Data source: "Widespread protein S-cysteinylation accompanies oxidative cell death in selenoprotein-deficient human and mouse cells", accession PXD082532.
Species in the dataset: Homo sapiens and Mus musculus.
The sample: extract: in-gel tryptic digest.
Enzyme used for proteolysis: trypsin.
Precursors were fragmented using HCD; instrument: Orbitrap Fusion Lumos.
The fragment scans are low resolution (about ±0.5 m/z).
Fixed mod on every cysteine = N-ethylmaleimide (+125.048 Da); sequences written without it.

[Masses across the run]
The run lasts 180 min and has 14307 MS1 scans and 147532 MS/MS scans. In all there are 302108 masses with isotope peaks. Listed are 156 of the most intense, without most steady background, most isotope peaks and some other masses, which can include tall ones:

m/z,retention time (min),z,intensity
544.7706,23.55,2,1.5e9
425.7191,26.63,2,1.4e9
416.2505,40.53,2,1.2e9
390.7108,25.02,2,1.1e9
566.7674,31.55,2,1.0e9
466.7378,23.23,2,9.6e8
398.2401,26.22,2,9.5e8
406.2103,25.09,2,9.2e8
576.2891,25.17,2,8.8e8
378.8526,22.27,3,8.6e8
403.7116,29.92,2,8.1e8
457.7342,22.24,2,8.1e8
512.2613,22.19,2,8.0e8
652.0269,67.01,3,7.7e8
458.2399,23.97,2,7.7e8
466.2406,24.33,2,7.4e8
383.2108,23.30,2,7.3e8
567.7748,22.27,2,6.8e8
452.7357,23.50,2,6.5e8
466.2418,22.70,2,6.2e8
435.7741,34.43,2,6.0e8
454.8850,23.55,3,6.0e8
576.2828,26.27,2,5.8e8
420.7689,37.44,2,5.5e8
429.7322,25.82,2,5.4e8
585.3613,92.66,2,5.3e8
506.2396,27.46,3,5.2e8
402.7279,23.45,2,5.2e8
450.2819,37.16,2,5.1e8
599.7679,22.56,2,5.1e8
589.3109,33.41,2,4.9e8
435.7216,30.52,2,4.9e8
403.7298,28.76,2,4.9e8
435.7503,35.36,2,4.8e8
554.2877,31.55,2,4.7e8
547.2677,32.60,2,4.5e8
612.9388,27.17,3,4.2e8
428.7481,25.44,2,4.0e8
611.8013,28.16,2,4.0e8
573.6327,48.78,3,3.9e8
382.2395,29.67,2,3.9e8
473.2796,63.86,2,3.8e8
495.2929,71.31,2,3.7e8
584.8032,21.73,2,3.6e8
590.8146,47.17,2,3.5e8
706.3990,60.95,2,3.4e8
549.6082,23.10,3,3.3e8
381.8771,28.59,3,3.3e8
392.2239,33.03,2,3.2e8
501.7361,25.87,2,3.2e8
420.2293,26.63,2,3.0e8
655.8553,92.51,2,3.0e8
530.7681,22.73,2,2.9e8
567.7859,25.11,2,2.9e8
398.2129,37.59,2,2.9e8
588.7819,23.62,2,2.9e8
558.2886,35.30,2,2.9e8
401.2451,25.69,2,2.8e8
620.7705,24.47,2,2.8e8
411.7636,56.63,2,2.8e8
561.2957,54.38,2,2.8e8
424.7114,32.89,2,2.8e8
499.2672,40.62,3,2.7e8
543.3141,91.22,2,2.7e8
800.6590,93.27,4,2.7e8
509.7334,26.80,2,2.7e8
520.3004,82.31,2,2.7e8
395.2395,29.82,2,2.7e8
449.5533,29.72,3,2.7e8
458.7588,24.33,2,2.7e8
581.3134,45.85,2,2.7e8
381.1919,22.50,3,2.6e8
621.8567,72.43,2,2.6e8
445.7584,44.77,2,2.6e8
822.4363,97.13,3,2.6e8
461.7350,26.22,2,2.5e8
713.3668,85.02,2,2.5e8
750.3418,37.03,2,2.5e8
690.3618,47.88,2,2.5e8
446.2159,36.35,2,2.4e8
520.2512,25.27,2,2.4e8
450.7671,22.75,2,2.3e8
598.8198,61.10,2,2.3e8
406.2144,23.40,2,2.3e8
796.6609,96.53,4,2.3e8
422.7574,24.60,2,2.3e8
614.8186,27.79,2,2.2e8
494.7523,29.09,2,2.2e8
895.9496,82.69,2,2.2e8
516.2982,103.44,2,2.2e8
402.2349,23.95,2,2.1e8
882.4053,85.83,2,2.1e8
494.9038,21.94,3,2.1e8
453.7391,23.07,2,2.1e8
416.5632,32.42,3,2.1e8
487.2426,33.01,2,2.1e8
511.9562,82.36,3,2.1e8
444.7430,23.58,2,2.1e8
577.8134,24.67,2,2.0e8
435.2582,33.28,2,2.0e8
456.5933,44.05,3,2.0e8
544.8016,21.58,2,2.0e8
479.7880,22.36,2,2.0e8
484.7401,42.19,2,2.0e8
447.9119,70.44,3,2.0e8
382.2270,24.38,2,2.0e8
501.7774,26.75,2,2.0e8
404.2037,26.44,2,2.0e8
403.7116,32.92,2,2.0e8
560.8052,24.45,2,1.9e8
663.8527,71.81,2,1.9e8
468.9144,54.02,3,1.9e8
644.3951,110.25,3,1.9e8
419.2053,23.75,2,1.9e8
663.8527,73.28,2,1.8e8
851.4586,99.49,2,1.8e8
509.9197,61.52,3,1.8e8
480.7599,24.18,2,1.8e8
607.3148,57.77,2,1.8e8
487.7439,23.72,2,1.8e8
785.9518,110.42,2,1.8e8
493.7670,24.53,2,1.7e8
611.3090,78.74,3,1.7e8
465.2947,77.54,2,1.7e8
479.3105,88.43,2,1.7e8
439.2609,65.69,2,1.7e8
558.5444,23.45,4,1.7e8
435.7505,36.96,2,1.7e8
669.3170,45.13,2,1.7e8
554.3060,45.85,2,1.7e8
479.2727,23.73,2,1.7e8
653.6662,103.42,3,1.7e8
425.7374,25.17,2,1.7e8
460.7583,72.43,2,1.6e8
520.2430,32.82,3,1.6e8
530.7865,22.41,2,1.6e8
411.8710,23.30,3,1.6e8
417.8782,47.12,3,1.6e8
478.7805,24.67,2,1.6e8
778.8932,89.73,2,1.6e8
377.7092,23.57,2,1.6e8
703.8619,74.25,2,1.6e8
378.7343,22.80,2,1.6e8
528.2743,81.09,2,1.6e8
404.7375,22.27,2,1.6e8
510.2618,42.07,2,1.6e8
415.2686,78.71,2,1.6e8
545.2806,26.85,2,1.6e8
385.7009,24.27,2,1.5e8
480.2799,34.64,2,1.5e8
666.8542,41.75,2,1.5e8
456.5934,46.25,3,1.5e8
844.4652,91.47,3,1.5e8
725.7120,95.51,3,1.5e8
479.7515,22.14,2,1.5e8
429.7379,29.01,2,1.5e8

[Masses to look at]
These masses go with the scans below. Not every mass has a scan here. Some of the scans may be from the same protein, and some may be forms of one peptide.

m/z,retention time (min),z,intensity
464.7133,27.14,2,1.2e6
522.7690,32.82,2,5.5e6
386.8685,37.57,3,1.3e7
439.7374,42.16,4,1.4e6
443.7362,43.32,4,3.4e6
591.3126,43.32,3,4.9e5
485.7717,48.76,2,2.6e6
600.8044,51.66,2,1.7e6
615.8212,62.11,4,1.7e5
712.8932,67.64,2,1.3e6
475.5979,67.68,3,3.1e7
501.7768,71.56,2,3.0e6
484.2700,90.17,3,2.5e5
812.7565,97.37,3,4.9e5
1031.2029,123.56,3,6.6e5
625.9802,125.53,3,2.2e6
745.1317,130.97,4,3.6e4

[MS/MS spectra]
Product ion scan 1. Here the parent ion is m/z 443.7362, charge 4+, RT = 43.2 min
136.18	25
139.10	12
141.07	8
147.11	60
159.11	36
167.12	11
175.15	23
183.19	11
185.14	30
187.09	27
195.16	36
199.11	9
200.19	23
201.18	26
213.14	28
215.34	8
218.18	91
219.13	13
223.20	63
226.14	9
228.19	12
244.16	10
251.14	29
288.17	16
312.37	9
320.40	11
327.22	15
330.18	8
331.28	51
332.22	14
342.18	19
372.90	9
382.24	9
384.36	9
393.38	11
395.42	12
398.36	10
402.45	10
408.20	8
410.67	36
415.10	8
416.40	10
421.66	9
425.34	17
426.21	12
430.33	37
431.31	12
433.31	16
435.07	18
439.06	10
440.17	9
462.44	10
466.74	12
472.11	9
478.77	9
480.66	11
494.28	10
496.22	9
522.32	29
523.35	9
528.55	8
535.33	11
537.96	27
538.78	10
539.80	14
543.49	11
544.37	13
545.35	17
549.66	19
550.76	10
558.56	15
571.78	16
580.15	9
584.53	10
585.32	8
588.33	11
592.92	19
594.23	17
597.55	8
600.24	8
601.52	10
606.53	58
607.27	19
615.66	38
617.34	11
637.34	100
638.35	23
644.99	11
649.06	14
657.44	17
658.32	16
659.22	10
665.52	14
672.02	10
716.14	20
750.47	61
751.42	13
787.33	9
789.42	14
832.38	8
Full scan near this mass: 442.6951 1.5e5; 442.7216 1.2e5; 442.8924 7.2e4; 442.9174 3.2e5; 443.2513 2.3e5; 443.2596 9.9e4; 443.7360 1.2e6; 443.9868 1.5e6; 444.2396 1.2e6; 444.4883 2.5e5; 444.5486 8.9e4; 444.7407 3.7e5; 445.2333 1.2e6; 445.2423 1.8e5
Hits:
1. (+42.01)-LGETYKDHENIVIAK (strong, 85%)
2. something unlisted (very weak, 15%)
Peak labels:
y2	218.18
y1	147.11
y3	331.28
b10++	615.66
y4	430.33
b2-H2O	195.16
b10+++	410.67
a2	185.14
b2	213.14
y2-NH3	201.18
Y immonium	136.18
y2-H2O	200.19
y12++	716.14
b3	342.18
y6	657.44
b7++	425.34
y11++	665.52
y4 M+1	431.31
y5	543.49
b5-H2O	588.33
b11++	672.02
y8++	462.44

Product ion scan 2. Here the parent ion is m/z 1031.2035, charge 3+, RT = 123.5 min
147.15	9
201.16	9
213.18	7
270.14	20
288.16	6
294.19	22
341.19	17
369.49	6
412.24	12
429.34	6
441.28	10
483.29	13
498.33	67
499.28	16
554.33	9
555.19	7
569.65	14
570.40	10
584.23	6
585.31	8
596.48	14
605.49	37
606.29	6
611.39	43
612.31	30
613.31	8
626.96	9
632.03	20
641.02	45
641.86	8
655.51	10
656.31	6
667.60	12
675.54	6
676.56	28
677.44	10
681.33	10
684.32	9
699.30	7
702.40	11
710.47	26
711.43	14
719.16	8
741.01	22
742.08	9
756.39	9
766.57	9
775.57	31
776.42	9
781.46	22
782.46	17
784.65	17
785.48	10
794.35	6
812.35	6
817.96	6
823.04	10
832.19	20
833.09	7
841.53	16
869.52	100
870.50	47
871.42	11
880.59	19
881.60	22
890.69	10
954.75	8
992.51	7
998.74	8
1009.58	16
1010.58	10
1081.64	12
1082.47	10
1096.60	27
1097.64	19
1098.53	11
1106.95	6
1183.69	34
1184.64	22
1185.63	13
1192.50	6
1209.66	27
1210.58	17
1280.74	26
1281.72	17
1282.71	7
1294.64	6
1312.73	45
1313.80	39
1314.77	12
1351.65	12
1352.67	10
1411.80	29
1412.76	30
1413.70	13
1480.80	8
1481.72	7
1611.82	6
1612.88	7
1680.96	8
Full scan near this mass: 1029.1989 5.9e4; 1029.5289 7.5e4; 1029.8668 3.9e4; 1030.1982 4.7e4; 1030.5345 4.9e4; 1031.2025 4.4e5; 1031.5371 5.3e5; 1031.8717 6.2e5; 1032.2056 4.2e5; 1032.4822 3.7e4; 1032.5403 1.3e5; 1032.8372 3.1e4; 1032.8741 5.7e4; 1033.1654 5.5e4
Hits:
1. RTGPAATTLPDGAAAESLVESSEVAVIGFFK (very strong, 99%)
Peak labels:
b9	869.52
y4	498.33
b9 M+1	870.50
y12	1312.73
b14++	641.02
y5	611.39
y12 M+1	1313.80
b13++	605.49
y11	1183.69
b17-H2O++	775.57
y13 M+1	1412.76
y13	1411.80
b15++	676.56
b13	1209.66
y10	1096.60
y6	710.47
b14	1280.74
y11 M+1	1184.64
y7	781.46
b19-H2O++	881.60
y2	294.19
b16++	741.01
b18-H2O++	832.19
y10 M+1	1097.64
y8	880.59
b13 M+1	1210.58
b17++	784.65
b14 M+1	1281.72
y9	1009.58
y4 M+1	499.28
y6 M+1	711.43
b5	483.29
b15	1351.65
b15-H2O++	667.60
b4	412.24
b11	1081.64
b19++	890.69
y3	441.28
b11 M+1	1082.47
y9 M+1	1010.58
b7	655.51
b15 M+1	1352.67
b6	554.33
b8	756.39
y1	147.15
b18	1680.96
b21++	998.74
b16	1480.80
y9-NH3	992.51
y15 M+1	1612.88
b16 M+1	1481.72
y12-H2O	1294.64
y15	1611.82

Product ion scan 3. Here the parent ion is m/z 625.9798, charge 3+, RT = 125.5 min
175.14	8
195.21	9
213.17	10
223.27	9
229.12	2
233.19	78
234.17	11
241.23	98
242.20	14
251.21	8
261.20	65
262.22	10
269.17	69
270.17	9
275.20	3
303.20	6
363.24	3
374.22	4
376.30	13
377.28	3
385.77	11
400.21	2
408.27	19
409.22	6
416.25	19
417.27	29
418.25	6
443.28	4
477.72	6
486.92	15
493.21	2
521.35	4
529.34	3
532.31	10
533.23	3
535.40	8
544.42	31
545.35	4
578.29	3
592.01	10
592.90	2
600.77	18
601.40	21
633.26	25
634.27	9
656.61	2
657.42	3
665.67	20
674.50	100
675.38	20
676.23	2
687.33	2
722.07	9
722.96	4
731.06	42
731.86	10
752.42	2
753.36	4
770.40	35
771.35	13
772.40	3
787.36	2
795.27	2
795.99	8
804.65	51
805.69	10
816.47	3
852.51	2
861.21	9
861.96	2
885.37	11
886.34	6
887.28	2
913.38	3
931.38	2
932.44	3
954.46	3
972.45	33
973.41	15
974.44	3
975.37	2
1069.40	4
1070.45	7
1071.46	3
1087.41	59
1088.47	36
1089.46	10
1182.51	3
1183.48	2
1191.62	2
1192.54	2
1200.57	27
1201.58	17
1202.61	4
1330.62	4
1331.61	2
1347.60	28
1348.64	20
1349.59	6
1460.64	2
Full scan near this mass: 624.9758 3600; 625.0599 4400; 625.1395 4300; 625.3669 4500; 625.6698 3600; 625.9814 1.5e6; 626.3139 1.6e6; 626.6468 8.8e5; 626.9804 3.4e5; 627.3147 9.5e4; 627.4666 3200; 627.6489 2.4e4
Hits:
1. (+42.01)-ILFIFIDSDHTDNQR (moderate, 75%)
2. something unlisted (very weak, 25%)
Peak labels:
y11++	674.50
a2	241.23
b2	269.17
y9	1087.41
y13++	804.65
y12++	731.06
y9 M+1	1088.47
y6	770.40
y8	972.45
y9++	544.42
y3	417.27
y11	1347.60
y10	1200.57
y5	633.26
y11 M+1	1348.64
b3	416.25
y10++	600.77
y10 M+1	1201.58
y8++	486.92
y8 M+1	973.41
y6 M+1	771.35
y7	885.37
y6++	385.77
y4	532.31
y10-H2O++	592.01
y5 M+1	634.27
y14++	861.21
y9-H2O++	535.40
y1	175.14
b2-H2O	251.21
y9-NH3	1070.45
y7 M+1	886.34
y2	303.20
y3 M+1	418.25
y8-H2O++	477.72
y6-NH3	753.36
y9-H2O	1069.40
y7++	443.28
y9-NH3 M+1	1071.46
y4 M+1	533.23
b4	529.34
y10-H2O	1182.51
y3-NH3	400.21
y6-H2O	752.42
y12	1460.64

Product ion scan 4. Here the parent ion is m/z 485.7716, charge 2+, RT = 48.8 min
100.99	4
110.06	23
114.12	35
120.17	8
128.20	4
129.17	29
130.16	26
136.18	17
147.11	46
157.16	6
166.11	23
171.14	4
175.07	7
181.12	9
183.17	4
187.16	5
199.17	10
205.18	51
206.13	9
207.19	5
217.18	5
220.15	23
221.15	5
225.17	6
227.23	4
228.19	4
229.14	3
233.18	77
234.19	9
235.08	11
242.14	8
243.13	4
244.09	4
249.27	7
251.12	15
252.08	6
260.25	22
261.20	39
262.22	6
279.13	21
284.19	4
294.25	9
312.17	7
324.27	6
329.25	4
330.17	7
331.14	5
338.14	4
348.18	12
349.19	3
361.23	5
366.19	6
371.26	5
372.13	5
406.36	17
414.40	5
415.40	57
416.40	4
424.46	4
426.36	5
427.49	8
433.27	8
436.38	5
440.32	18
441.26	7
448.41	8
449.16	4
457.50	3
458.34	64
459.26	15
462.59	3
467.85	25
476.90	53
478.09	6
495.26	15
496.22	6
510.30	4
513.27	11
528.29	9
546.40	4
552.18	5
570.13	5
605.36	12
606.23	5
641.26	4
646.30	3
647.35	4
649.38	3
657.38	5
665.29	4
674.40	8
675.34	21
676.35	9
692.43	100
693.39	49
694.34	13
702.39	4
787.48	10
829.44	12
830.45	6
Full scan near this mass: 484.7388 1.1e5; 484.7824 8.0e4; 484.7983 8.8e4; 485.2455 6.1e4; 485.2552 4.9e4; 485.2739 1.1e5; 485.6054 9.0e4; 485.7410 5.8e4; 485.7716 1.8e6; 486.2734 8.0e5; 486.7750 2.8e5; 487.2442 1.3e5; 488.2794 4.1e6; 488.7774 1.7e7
Hits:
1. (+42.01)-VHSFPTLK (strong, 90%)
Peak labels:
y6	692.43
y4	458.34
y7++	415.40
p-H2O++	476.90
y6 M+1	693.39
y1	147.11
b2-H2O	261.20
a1	114.12
y1-H2O	129.17
H immonium	110.06
y2	260.25
b2	279.13
y4-H2O	440.32
y4 M+1	459.26
a2	251.12
b4-H2O	495.26
b3-H2O	348.18
y7	829.44
y5	605.36
b4	513.27
y6-H2O	674.40
F immonium	120.17
y7 M+1	830.45
b4-H2O M+1	496.22
b3	366.19
y3	361.23
y5 M+1	606.23

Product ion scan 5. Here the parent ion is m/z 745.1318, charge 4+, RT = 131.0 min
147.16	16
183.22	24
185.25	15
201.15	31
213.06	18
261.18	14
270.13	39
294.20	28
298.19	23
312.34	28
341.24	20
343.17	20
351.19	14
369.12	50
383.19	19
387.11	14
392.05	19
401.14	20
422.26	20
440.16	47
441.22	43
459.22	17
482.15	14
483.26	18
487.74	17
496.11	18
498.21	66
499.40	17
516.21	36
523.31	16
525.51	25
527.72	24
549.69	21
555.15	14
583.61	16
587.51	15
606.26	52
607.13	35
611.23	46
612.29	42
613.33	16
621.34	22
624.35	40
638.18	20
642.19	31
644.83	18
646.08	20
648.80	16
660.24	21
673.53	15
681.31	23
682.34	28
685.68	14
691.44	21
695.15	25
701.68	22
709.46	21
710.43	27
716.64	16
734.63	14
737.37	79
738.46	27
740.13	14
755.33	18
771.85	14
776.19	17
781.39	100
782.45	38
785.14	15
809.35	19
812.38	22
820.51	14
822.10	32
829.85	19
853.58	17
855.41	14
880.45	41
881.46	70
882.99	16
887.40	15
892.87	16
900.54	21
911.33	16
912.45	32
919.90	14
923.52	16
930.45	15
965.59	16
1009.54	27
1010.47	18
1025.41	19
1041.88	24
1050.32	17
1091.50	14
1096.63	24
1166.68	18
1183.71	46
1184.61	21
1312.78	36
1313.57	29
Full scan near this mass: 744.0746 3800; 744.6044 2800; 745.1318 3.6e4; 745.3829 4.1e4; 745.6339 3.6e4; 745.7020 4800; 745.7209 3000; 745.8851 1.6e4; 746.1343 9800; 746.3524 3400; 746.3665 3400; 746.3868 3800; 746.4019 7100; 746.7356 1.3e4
Against scan 2, this peptide measures about 114.09 Da lighter. Shared peaks include that scan's y5, y6, y7, y8, y9, y10, y11 and y12. Moved by the same mass: that scan's b5 to 369.12 (b4 here), b6 to 440.16 (b5 here), b8 to 642.19 (b7 here), b9 to 755.33 (b8 here).
Hits:
1. (+42.01)-TGPAATTLPDGAAAESLVESSEVAVIGFFK (strong, 85%)
2. something unlisted (very weak, 15%)
Peak labels:
y7	781.39
b8-H2O	737.37
y4	498.21
b4	369.12
b5	440.16
y11	1183.71
y5	611.23
y3	441.22
y8	880.45
a3	270.13
y7 M+1	782.45
y12	1312.78
b7	642.19
b2	201.15
y2	294.20
b8-H2O M+1	738.46
y6	710.43
y9	1009.54
y10	1096.63
y11 M+1	1184.61
b8	755.33
y9 M+1	1010.47
y4 M+1	499.40
y1	147.16

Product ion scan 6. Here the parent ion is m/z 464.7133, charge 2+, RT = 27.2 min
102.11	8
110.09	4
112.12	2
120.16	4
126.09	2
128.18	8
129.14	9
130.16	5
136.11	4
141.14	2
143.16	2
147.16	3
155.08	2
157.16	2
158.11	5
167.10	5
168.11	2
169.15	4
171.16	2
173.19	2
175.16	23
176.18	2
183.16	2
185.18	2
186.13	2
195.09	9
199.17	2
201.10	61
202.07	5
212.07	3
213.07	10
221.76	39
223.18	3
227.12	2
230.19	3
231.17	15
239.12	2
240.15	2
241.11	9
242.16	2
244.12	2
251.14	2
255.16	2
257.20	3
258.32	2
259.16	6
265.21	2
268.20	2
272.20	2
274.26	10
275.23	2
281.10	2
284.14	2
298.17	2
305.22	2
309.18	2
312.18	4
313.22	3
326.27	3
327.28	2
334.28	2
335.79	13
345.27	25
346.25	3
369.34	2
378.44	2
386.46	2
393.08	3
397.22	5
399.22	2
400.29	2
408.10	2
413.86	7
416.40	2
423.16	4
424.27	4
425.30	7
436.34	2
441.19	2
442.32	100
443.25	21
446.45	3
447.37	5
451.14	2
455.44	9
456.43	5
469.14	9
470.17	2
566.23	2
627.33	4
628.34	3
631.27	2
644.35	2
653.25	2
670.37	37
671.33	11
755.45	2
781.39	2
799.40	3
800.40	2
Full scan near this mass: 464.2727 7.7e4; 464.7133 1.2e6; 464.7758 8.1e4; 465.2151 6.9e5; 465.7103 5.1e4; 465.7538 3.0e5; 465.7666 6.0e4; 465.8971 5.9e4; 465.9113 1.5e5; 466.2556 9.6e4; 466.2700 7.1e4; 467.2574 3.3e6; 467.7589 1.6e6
Hits:
1. EECPAVR (very strong, 99%)
Peak labels:
y4	442.32
y4++	221.76
y5	670.37
y3	345.27
y1	175.16
y4 M+1	443.25
a2	231.17
y5++	335.79
y5 M+1	671.33
y2	274.26
b2-H2O	241.11
b3-H2O	469.14
a1	102.11
y4-NH3	425.30
b2	259.16
y1-NH3	158.11
y6	799.40
y2-NH3	257.20
b4-H2O	566.23

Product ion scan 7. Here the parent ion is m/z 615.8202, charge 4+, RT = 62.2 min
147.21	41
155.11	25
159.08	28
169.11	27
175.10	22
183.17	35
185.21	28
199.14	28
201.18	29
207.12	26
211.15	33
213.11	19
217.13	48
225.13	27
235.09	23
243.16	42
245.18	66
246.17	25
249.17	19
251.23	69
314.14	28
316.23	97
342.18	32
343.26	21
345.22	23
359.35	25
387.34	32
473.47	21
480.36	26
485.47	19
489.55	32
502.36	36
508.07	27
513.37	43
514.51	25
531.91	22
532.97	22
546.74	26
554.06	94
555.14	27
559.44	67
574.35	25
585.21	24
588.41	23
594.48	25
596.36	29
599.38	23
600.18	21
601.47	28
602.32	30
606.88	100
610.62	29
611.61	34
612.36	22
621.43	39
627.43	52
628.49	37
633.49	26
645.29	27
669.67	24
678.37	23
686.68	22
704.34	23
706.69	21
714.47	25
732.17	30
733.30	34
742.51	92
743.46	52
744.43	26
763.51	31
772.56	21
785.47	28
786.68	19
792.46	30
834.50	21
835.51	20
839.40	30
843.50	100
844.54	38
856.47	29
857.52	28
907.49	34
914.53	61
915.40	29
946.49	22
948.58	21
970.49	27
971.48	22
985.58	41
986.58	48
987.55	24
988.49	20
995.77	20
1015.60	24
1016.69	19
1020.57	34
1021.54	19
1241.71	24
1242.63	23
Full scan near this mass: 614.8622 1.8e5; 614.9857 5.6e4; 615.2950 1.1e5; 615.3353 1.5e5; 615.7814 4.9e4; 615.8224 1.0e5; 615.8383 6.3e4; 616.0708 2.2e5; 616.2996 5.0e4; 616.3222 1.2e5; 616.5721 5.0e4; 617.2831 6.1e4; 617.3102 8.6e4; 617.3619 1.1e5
Hits:
1. (+26.02)-IKPHLM(+15.99)SQELPEDWDKQPVK (strong, 85%)
2. something unlisted (very weak, 15%)
Peak labels:
b9++	554.06
y12++	742.51
y1	147.21
y10++	621.43
b4	502.36
b3++	183.17
p-H2O++++	611.61
b10++	610.62
W immonium	159.08
b10-H2O++	601.47
y6	714.47
y10	1241.71
y8	1015.60
y10 M+1	1242.63
y5	599.38
b16++	995.77
y8 M+1	1016.69

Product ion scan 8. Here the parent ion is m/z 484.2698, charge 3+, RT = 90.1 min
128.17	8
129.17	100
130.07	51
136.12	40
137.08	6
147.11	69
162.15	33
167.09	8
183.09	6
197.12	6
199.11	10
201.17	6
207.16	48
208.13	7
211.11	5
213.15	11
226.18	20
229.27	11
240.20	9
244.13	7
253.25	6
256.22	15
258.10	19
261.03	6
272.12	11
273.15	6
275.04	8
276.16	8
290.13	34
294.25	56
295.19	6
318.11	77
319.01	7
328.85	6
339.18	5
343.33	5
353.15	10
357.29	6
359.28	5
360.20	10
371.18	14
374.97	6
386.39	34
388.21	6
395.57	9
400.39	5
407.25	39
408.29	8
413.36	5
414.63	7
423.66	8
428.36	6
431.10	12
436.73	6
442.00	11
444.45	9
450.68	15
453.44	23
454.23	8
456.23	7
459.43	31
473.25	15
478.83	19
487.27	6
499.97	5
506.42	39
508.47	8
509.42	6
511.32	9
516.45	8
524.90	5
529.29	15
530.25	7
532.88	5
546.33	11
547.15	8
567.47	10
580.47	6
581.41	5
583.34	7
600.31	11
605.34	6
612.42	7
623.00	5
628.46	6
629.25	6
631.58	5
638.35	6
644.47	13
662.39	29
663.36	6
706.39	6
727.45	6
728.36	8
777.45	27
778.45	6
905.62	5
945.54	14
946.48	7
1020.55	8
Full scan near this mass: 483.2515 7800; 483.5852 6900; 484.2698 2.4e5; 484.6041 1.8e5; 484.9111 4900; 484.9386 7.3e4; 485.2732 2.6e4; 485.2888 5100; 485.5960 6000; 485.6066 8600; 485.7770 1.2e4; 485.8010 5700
Hits:
1. (+26.02)-YQLDKDGVVLFK (strong, 85%)
2. something unlisted (very weak, 15%)
Peak labels:
y1-H2O	129.17
b2	318.11
y1	147.11
y2	294.25
Y immonium	136.12
y3	407.25
y4	506.42
b6-H2O++	386.39
a2	290.13
a1	162.15
y6	662.39
y7	777.45
y8++	453.44
b4-NH3	529.29
b8++	473.25
b8	945.54
b3	431.10
b4	546.33
y10++	567.47
y8-H2O++	444.45
b6++	395.57
y2-H2O	276.16
y9	1020.55
b7++	423.66
y3 M+1	408.29
b4-NH3 M+1	530.25
b8 M+1	946.48
y5	605.34
y7 M+1	778.45
y6 M+1	663.36
y8	905.62

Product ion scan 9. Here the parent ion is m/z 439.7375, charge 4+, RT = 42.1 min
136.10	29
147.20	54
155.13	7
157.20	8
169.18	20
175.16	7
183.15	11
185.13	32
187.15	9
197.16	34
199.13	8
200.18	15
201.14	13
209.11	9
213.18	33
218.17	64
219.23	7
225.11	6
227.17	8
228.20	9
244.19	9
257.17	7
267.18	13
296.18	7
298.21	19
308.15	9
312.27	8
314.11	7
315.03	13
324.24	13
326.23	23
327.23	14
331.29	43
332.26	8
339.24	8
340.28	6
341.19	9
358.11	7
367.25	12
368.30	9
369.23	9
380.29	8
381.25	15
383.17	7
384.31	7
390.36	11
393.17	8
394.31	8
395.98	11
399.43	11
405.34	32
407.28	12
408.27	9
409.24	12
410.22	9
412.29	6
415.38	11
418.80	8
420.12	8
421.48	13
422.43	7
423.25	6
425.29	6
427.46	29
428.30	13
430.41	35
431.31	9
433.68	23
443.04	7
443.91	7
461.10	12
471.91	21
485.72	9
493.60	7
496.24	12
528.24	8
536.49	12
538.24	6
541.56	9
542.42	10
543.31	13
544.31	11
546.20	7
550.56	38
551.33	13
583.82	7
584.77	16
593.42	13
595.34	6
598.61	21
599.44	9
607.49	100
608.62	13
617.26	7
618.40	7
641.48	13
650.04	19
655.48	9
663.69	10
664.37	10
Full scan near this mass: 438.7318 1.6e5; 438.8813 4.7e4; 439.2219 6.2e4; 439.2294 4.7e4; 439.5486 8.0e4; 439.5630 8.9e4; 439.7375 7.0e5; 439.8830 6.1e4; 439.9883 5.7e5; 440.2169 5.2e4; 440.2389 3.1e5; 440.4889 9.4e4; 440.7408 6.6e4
Relative to scan 1, this peptide measures about 15.99 Da lighter. Recurring here: that scan's y1, y2, y3 and y4. Moved by the same mass, divided by the ion's charge: that scan's b2 to 197.16, b3 to 326.23, b10++ to 607.49, b10+++ to 405.34.
Hits:
1. (+26.02)-LGETYKDHENIVIAK (strong, 85%)
2. something unlisted (very weak, 15%)
Peak labels:
b10++	607.49
y2	218.17
y1	147.20
y3	331.29
b9++	550.56
y4	430.41
b2	197.16
b10+++	405.34
Y immonium	136.10
b3	326.23
a2	169.18
a3	298.21
y2-H2O	200.18
b4-H2O	409.24
y4 M+1	431.31

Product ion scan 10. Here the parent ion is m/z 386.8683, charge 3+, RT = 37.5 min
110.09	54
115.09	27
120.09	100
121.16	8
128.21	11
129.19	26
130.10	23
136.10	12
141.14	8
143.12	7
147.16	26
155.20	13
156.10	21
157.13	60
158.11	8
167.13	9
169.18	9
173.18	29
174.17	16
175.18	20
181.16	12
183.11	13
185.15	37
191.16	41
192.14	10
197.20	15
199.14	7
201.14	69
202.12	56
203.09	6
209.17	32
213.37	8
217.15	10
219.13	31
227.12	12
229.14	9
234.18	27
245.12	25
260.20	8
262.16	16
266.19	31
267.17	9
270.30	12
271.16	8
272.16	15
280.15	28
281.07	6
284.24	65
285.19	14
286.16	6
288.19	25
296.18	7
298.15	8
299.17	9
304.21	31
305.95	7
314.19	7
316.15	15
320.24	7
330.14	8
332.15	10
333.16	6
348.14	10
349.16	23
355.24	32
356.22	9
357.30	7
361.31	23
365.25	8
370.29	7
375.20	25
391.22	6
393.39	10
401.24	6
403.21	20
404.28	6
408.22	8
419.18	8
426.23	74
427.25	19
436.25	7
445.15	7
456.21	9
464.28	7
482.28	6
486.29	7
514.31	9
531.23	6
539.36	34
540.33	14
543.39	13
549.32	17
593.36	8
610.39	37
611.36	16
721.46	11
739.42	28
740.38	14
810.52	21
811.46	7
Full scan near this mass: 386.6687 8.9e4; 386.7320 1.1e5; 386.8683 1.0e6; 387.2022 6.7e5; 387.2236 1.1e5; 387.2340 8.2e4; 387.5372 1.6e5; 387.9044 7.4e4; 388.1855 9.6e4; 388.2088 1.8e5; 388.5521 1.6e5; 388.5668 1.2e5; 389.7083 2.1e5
Hits:
1. SNFAEALAAHK (very strong, 99%)
Peak labels:
F immonium	120.09
y4	426.23
y2	284.24
H immonium	110.09
y6	610.39
y5	539.36
y3	355.24
y2-H2O or b5-H2O++	266.19
y7	739.42
y1	147.16
b3	349.16
y8	810.52
y4 M+1	427.25
b5	549.32
y6 M+1	611.36
y5 M+1	540.33
y7 M+1	740.38
y5++	270.30
b3-NH3	332.15
y3 M+1	356.22
y4-H2O	408.22
y8 M+1	811.46
y7++	370.29
y6++	305.95
b5-H2O	531.23

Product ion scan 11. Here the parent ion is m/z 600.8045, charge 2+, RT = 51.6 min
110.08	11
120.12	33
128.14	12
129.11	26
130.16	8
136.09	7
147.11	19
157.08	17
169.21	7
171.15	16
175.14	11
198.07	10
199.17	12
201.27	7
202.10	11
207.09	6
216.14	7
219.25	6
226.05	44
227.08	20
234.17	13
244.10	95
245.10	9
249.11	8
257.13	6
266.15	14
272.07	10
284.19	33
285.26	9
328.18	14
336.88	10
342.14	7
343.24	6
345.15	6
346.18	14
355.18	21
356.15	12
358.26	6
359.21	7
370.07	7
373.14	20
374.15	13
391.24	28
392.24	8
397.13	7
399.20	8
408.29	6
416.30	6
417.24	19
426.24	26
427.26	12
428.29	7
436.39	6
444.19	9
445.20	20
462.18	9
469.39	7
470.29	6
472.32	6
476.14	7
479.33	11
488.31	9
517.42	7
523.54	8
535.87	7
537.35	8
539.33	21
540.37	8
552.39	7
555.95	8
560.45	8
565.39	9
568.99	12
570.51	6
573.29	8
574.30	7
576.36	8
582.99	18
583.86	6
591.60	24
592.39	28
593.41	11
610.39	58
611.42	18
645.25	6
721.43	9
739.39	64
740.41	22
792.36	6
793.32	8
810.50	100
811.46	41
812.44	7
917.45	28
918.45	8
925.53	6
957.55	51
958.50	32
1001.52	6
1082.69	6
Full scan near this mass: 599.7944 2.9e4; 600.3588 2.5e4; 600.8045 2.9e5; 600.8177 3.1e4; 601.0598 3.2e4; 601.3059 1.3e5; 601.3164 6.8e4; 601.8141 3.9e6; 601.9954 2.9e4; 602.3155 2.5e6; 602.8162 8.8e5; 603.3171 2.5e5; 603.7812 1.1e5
Against scan 10, this peptide measures about 42.01 Da heavier. Recurring here: scan 10's y1, y2, y3, y4, y5, y6, y7 and y8. Moved by the same mass: scan 10's b3 to 391.24.
Hits:
1. (+42.01)-SNFAEALAAHK (weak, 50%)
2. something unlisted (weak, 50%)
Peak labels:
y8	810.50
b2	244.10
y7	739.39
y6	610.39
y9	957.55
b2-H2O	226.05
y8 M+1	811.46
y2	284.19
F immonium	120.12
y9 M+1	958.50
b3	391.24
b9	917.45
y1-H2O	129.11
y4	426.24
y7 M+1	740.41
y5	539.33
y3	355.18
b4-NH3	445.20
b3-H2O	373.14
y1	147.11
y6 M+1	611.42
y2-H2O	266.15
H immonium	110.08
y9++	479.33
y7-H2O	721.43
b4-H2O	444.19
b4	462.18
b3 M+1	392.24
y5 M+1	540.37
b5-H2O	573.29
b9 M+1	918.45
a2	216.14
b6-NH3	645.25
y8-H2O	792.36
y4-H2O	408.29

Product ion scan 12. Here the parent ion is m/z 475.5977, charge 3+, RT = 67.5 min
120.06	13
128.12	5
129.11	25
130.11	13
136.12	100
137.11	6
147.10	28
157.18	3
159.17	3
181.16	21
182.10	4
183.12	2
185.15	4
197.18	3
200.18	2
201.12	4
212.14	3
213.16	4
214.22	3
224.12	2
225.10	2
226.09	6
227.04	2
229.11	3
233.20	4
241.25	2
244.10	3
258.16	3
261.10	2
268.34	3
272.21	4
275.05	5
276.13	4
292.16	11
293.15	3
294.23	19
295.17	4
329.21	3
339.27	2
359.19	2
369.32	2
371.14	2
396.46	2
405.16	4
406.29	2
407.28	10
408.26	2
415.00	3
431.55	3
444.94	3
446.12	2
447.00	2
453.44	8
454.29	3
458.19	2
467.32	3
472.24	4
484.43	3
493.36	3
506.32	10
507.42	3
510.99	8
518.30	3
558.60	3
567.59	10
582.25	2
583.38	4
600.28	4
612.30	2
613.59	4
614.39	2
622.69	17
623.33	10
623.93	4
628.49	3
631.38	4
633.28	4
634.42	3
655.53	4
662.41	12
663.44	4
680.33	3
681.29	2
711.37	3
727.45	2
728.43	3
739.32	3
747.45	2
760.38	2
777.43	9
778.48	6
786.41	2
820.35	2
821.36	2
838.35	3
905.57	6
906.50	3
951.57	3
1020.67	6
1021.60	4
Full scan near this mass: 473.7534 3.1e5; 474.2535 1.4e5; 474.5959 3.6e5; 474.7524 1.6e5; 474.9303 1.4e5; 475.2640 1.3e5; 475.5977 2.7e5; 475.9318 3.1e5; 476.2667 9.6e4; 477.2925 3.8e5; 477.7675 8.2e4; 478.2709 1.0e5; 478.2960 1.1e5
Relative to scan 8, the neutral mass is about 26.02 Da lighter. The peaks in common include that scan's y3, y4, y6, y7, y8, y8++, y9 and y10++. Moved by the same mass: scan 8's b2 to 292.16, b3 to 405.16.
Hits:
1. YQLDKDGVVLFK (very strong, 99%)
Peak labels:
Y immonium	136.12
y1	147.10
y1-H2O	129.11
y2	294.23
F immonium	120.06
y6	662.41
b2	292.16
y3	407.28
y4	506.32
y10++	567.59
y7	777.43
y8++	453.44
y8	905.57
y9	1020.67
y6 M+1	663.44
b3	405.16
y9 M+1	1021.60
y8 M+1	906.50
y4 M+1	507.42
b7	820.35
y3 M+1	408.26

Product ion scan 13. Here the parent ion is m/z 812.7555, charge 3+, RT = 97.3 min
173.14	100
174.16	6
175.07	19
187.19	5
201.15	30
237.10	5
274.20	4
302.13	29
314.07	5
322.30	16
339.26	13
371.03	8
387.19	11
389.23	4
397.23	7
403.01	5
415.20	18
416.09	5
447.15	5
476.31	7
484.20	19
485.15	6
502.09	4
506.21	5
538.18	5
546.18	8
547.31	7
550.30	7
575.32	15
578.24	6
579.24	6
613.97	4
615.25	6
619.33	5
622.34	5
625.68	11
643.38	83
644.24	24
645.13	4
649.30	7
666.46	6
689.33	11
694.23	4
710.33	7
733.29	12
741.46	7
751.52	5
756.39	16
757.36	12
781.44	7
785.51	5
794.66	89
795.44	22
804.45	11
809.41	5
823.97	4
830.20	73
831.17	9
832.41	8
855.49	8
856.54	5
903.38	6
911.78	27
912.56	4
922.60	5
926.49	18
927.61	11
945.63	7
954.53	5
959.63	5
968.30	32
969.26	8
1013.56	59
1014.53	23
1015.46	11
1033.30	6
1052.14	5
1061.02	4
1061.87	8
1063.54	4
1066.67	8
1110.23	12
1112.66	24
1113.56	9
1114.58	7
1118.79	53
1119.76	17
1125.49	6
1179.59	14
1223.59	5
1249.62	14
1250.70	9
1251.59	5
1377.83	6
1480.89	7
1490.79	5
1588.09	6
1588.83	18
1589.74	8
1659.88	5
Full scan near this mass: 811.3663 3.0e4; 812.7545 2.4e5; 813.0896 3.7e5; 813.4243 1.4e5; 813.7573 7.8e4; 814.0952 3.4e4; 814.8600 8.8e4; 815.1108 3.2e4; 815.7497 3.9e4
Hits:
1. SIN(+0.98)GELYAPLQHVSAVLPGGAADR (strong, 90%)
Peak labels:
a2	173.14
y16++	794.66
y7	643.38
y17++	830.20
y11	1013.56
y22++	1118.79
y19++	968.30
b2	201.15
y18++	911.78
y12	1112.66
y7 M+1	644.24
y11 M+1	1014.53
b5-H2O	484.20
y1	175.07
y4-NH3	415.20
y10	926.49
y8	756.39
y7++	322.30
y13	1249.62
y10 M+1	927.61
y13++	625.68
y14++	689.33
y13 M+1	1250.70
y12 M+1	1113.56
y6	546.18
y9	855.49
b6	615.25
y14	1377.83
y9 M+1	856.54
y15	1490.79
y4-NH3 M+1	416.09
b5	502.09
y21++	1061.02

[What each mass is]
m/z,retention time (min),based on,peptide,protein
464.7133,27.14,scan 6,EECPAVR,P4HB
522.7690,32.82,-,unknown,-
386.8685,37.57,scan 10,SNFAEALAAHK,P4HB
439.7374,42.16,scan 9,(+26.02)-LGETYKDHENIVIAK,P4HB
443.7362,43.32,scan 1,(+42.01)-LGETYKDHENIVIAK,P4HB
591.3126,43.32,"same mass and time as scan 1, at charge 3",(+42.01)-LGETYKDHENIVIAK,P4HB
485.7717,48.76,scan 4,(+42.01)-VHSFPTLK,P4HB
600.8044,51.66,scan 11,(+42.01)-SNFAEALAAHK (uncertain),"P4HB, if the peptide is right"
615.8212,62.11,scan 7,(+26.02)-IKPHLM(+15.99)SQELPEDWDKQPVK,P4HB
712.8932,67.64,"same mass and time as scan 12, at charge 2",YQLDKDGVVLFK,P4HB
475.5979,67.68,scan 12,YQLDKDGVVLFK,P4HB
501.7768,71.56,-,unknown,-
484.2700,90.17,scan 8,(+26.02)-YQLDKDGVVLFK,P4HB
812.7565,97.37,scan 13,SIN(+0.98)GELYAPLQHVSAVLPGGAADR,SNX27
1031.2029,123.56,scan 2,RTGPAATTLPDGAAAESLVESSEVAVIGFFK,P4HB
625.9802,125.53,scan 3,(+42.01)-ILFIFIDSDHTDNQR (uncertain),"P4HB, if the peptide is right"
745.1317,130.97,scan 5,(+42.01)-TGPAATTLPDGAAAESLVESSEVAVIGFFK,P4HB

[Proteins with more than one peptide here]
- Scans 1, 2, 4, 5, 6, 7, 8, 9, 10 and 12: 8 peptides of Protein disulfide-isomerase (P4HB, P07237, Homo sapiens). These scans cover residues 32-42, 132-162, 196-207, 310-316, 351-370, 410-424 and 437-444 of its 508 residues. Scans 3 and 11 may belong here too.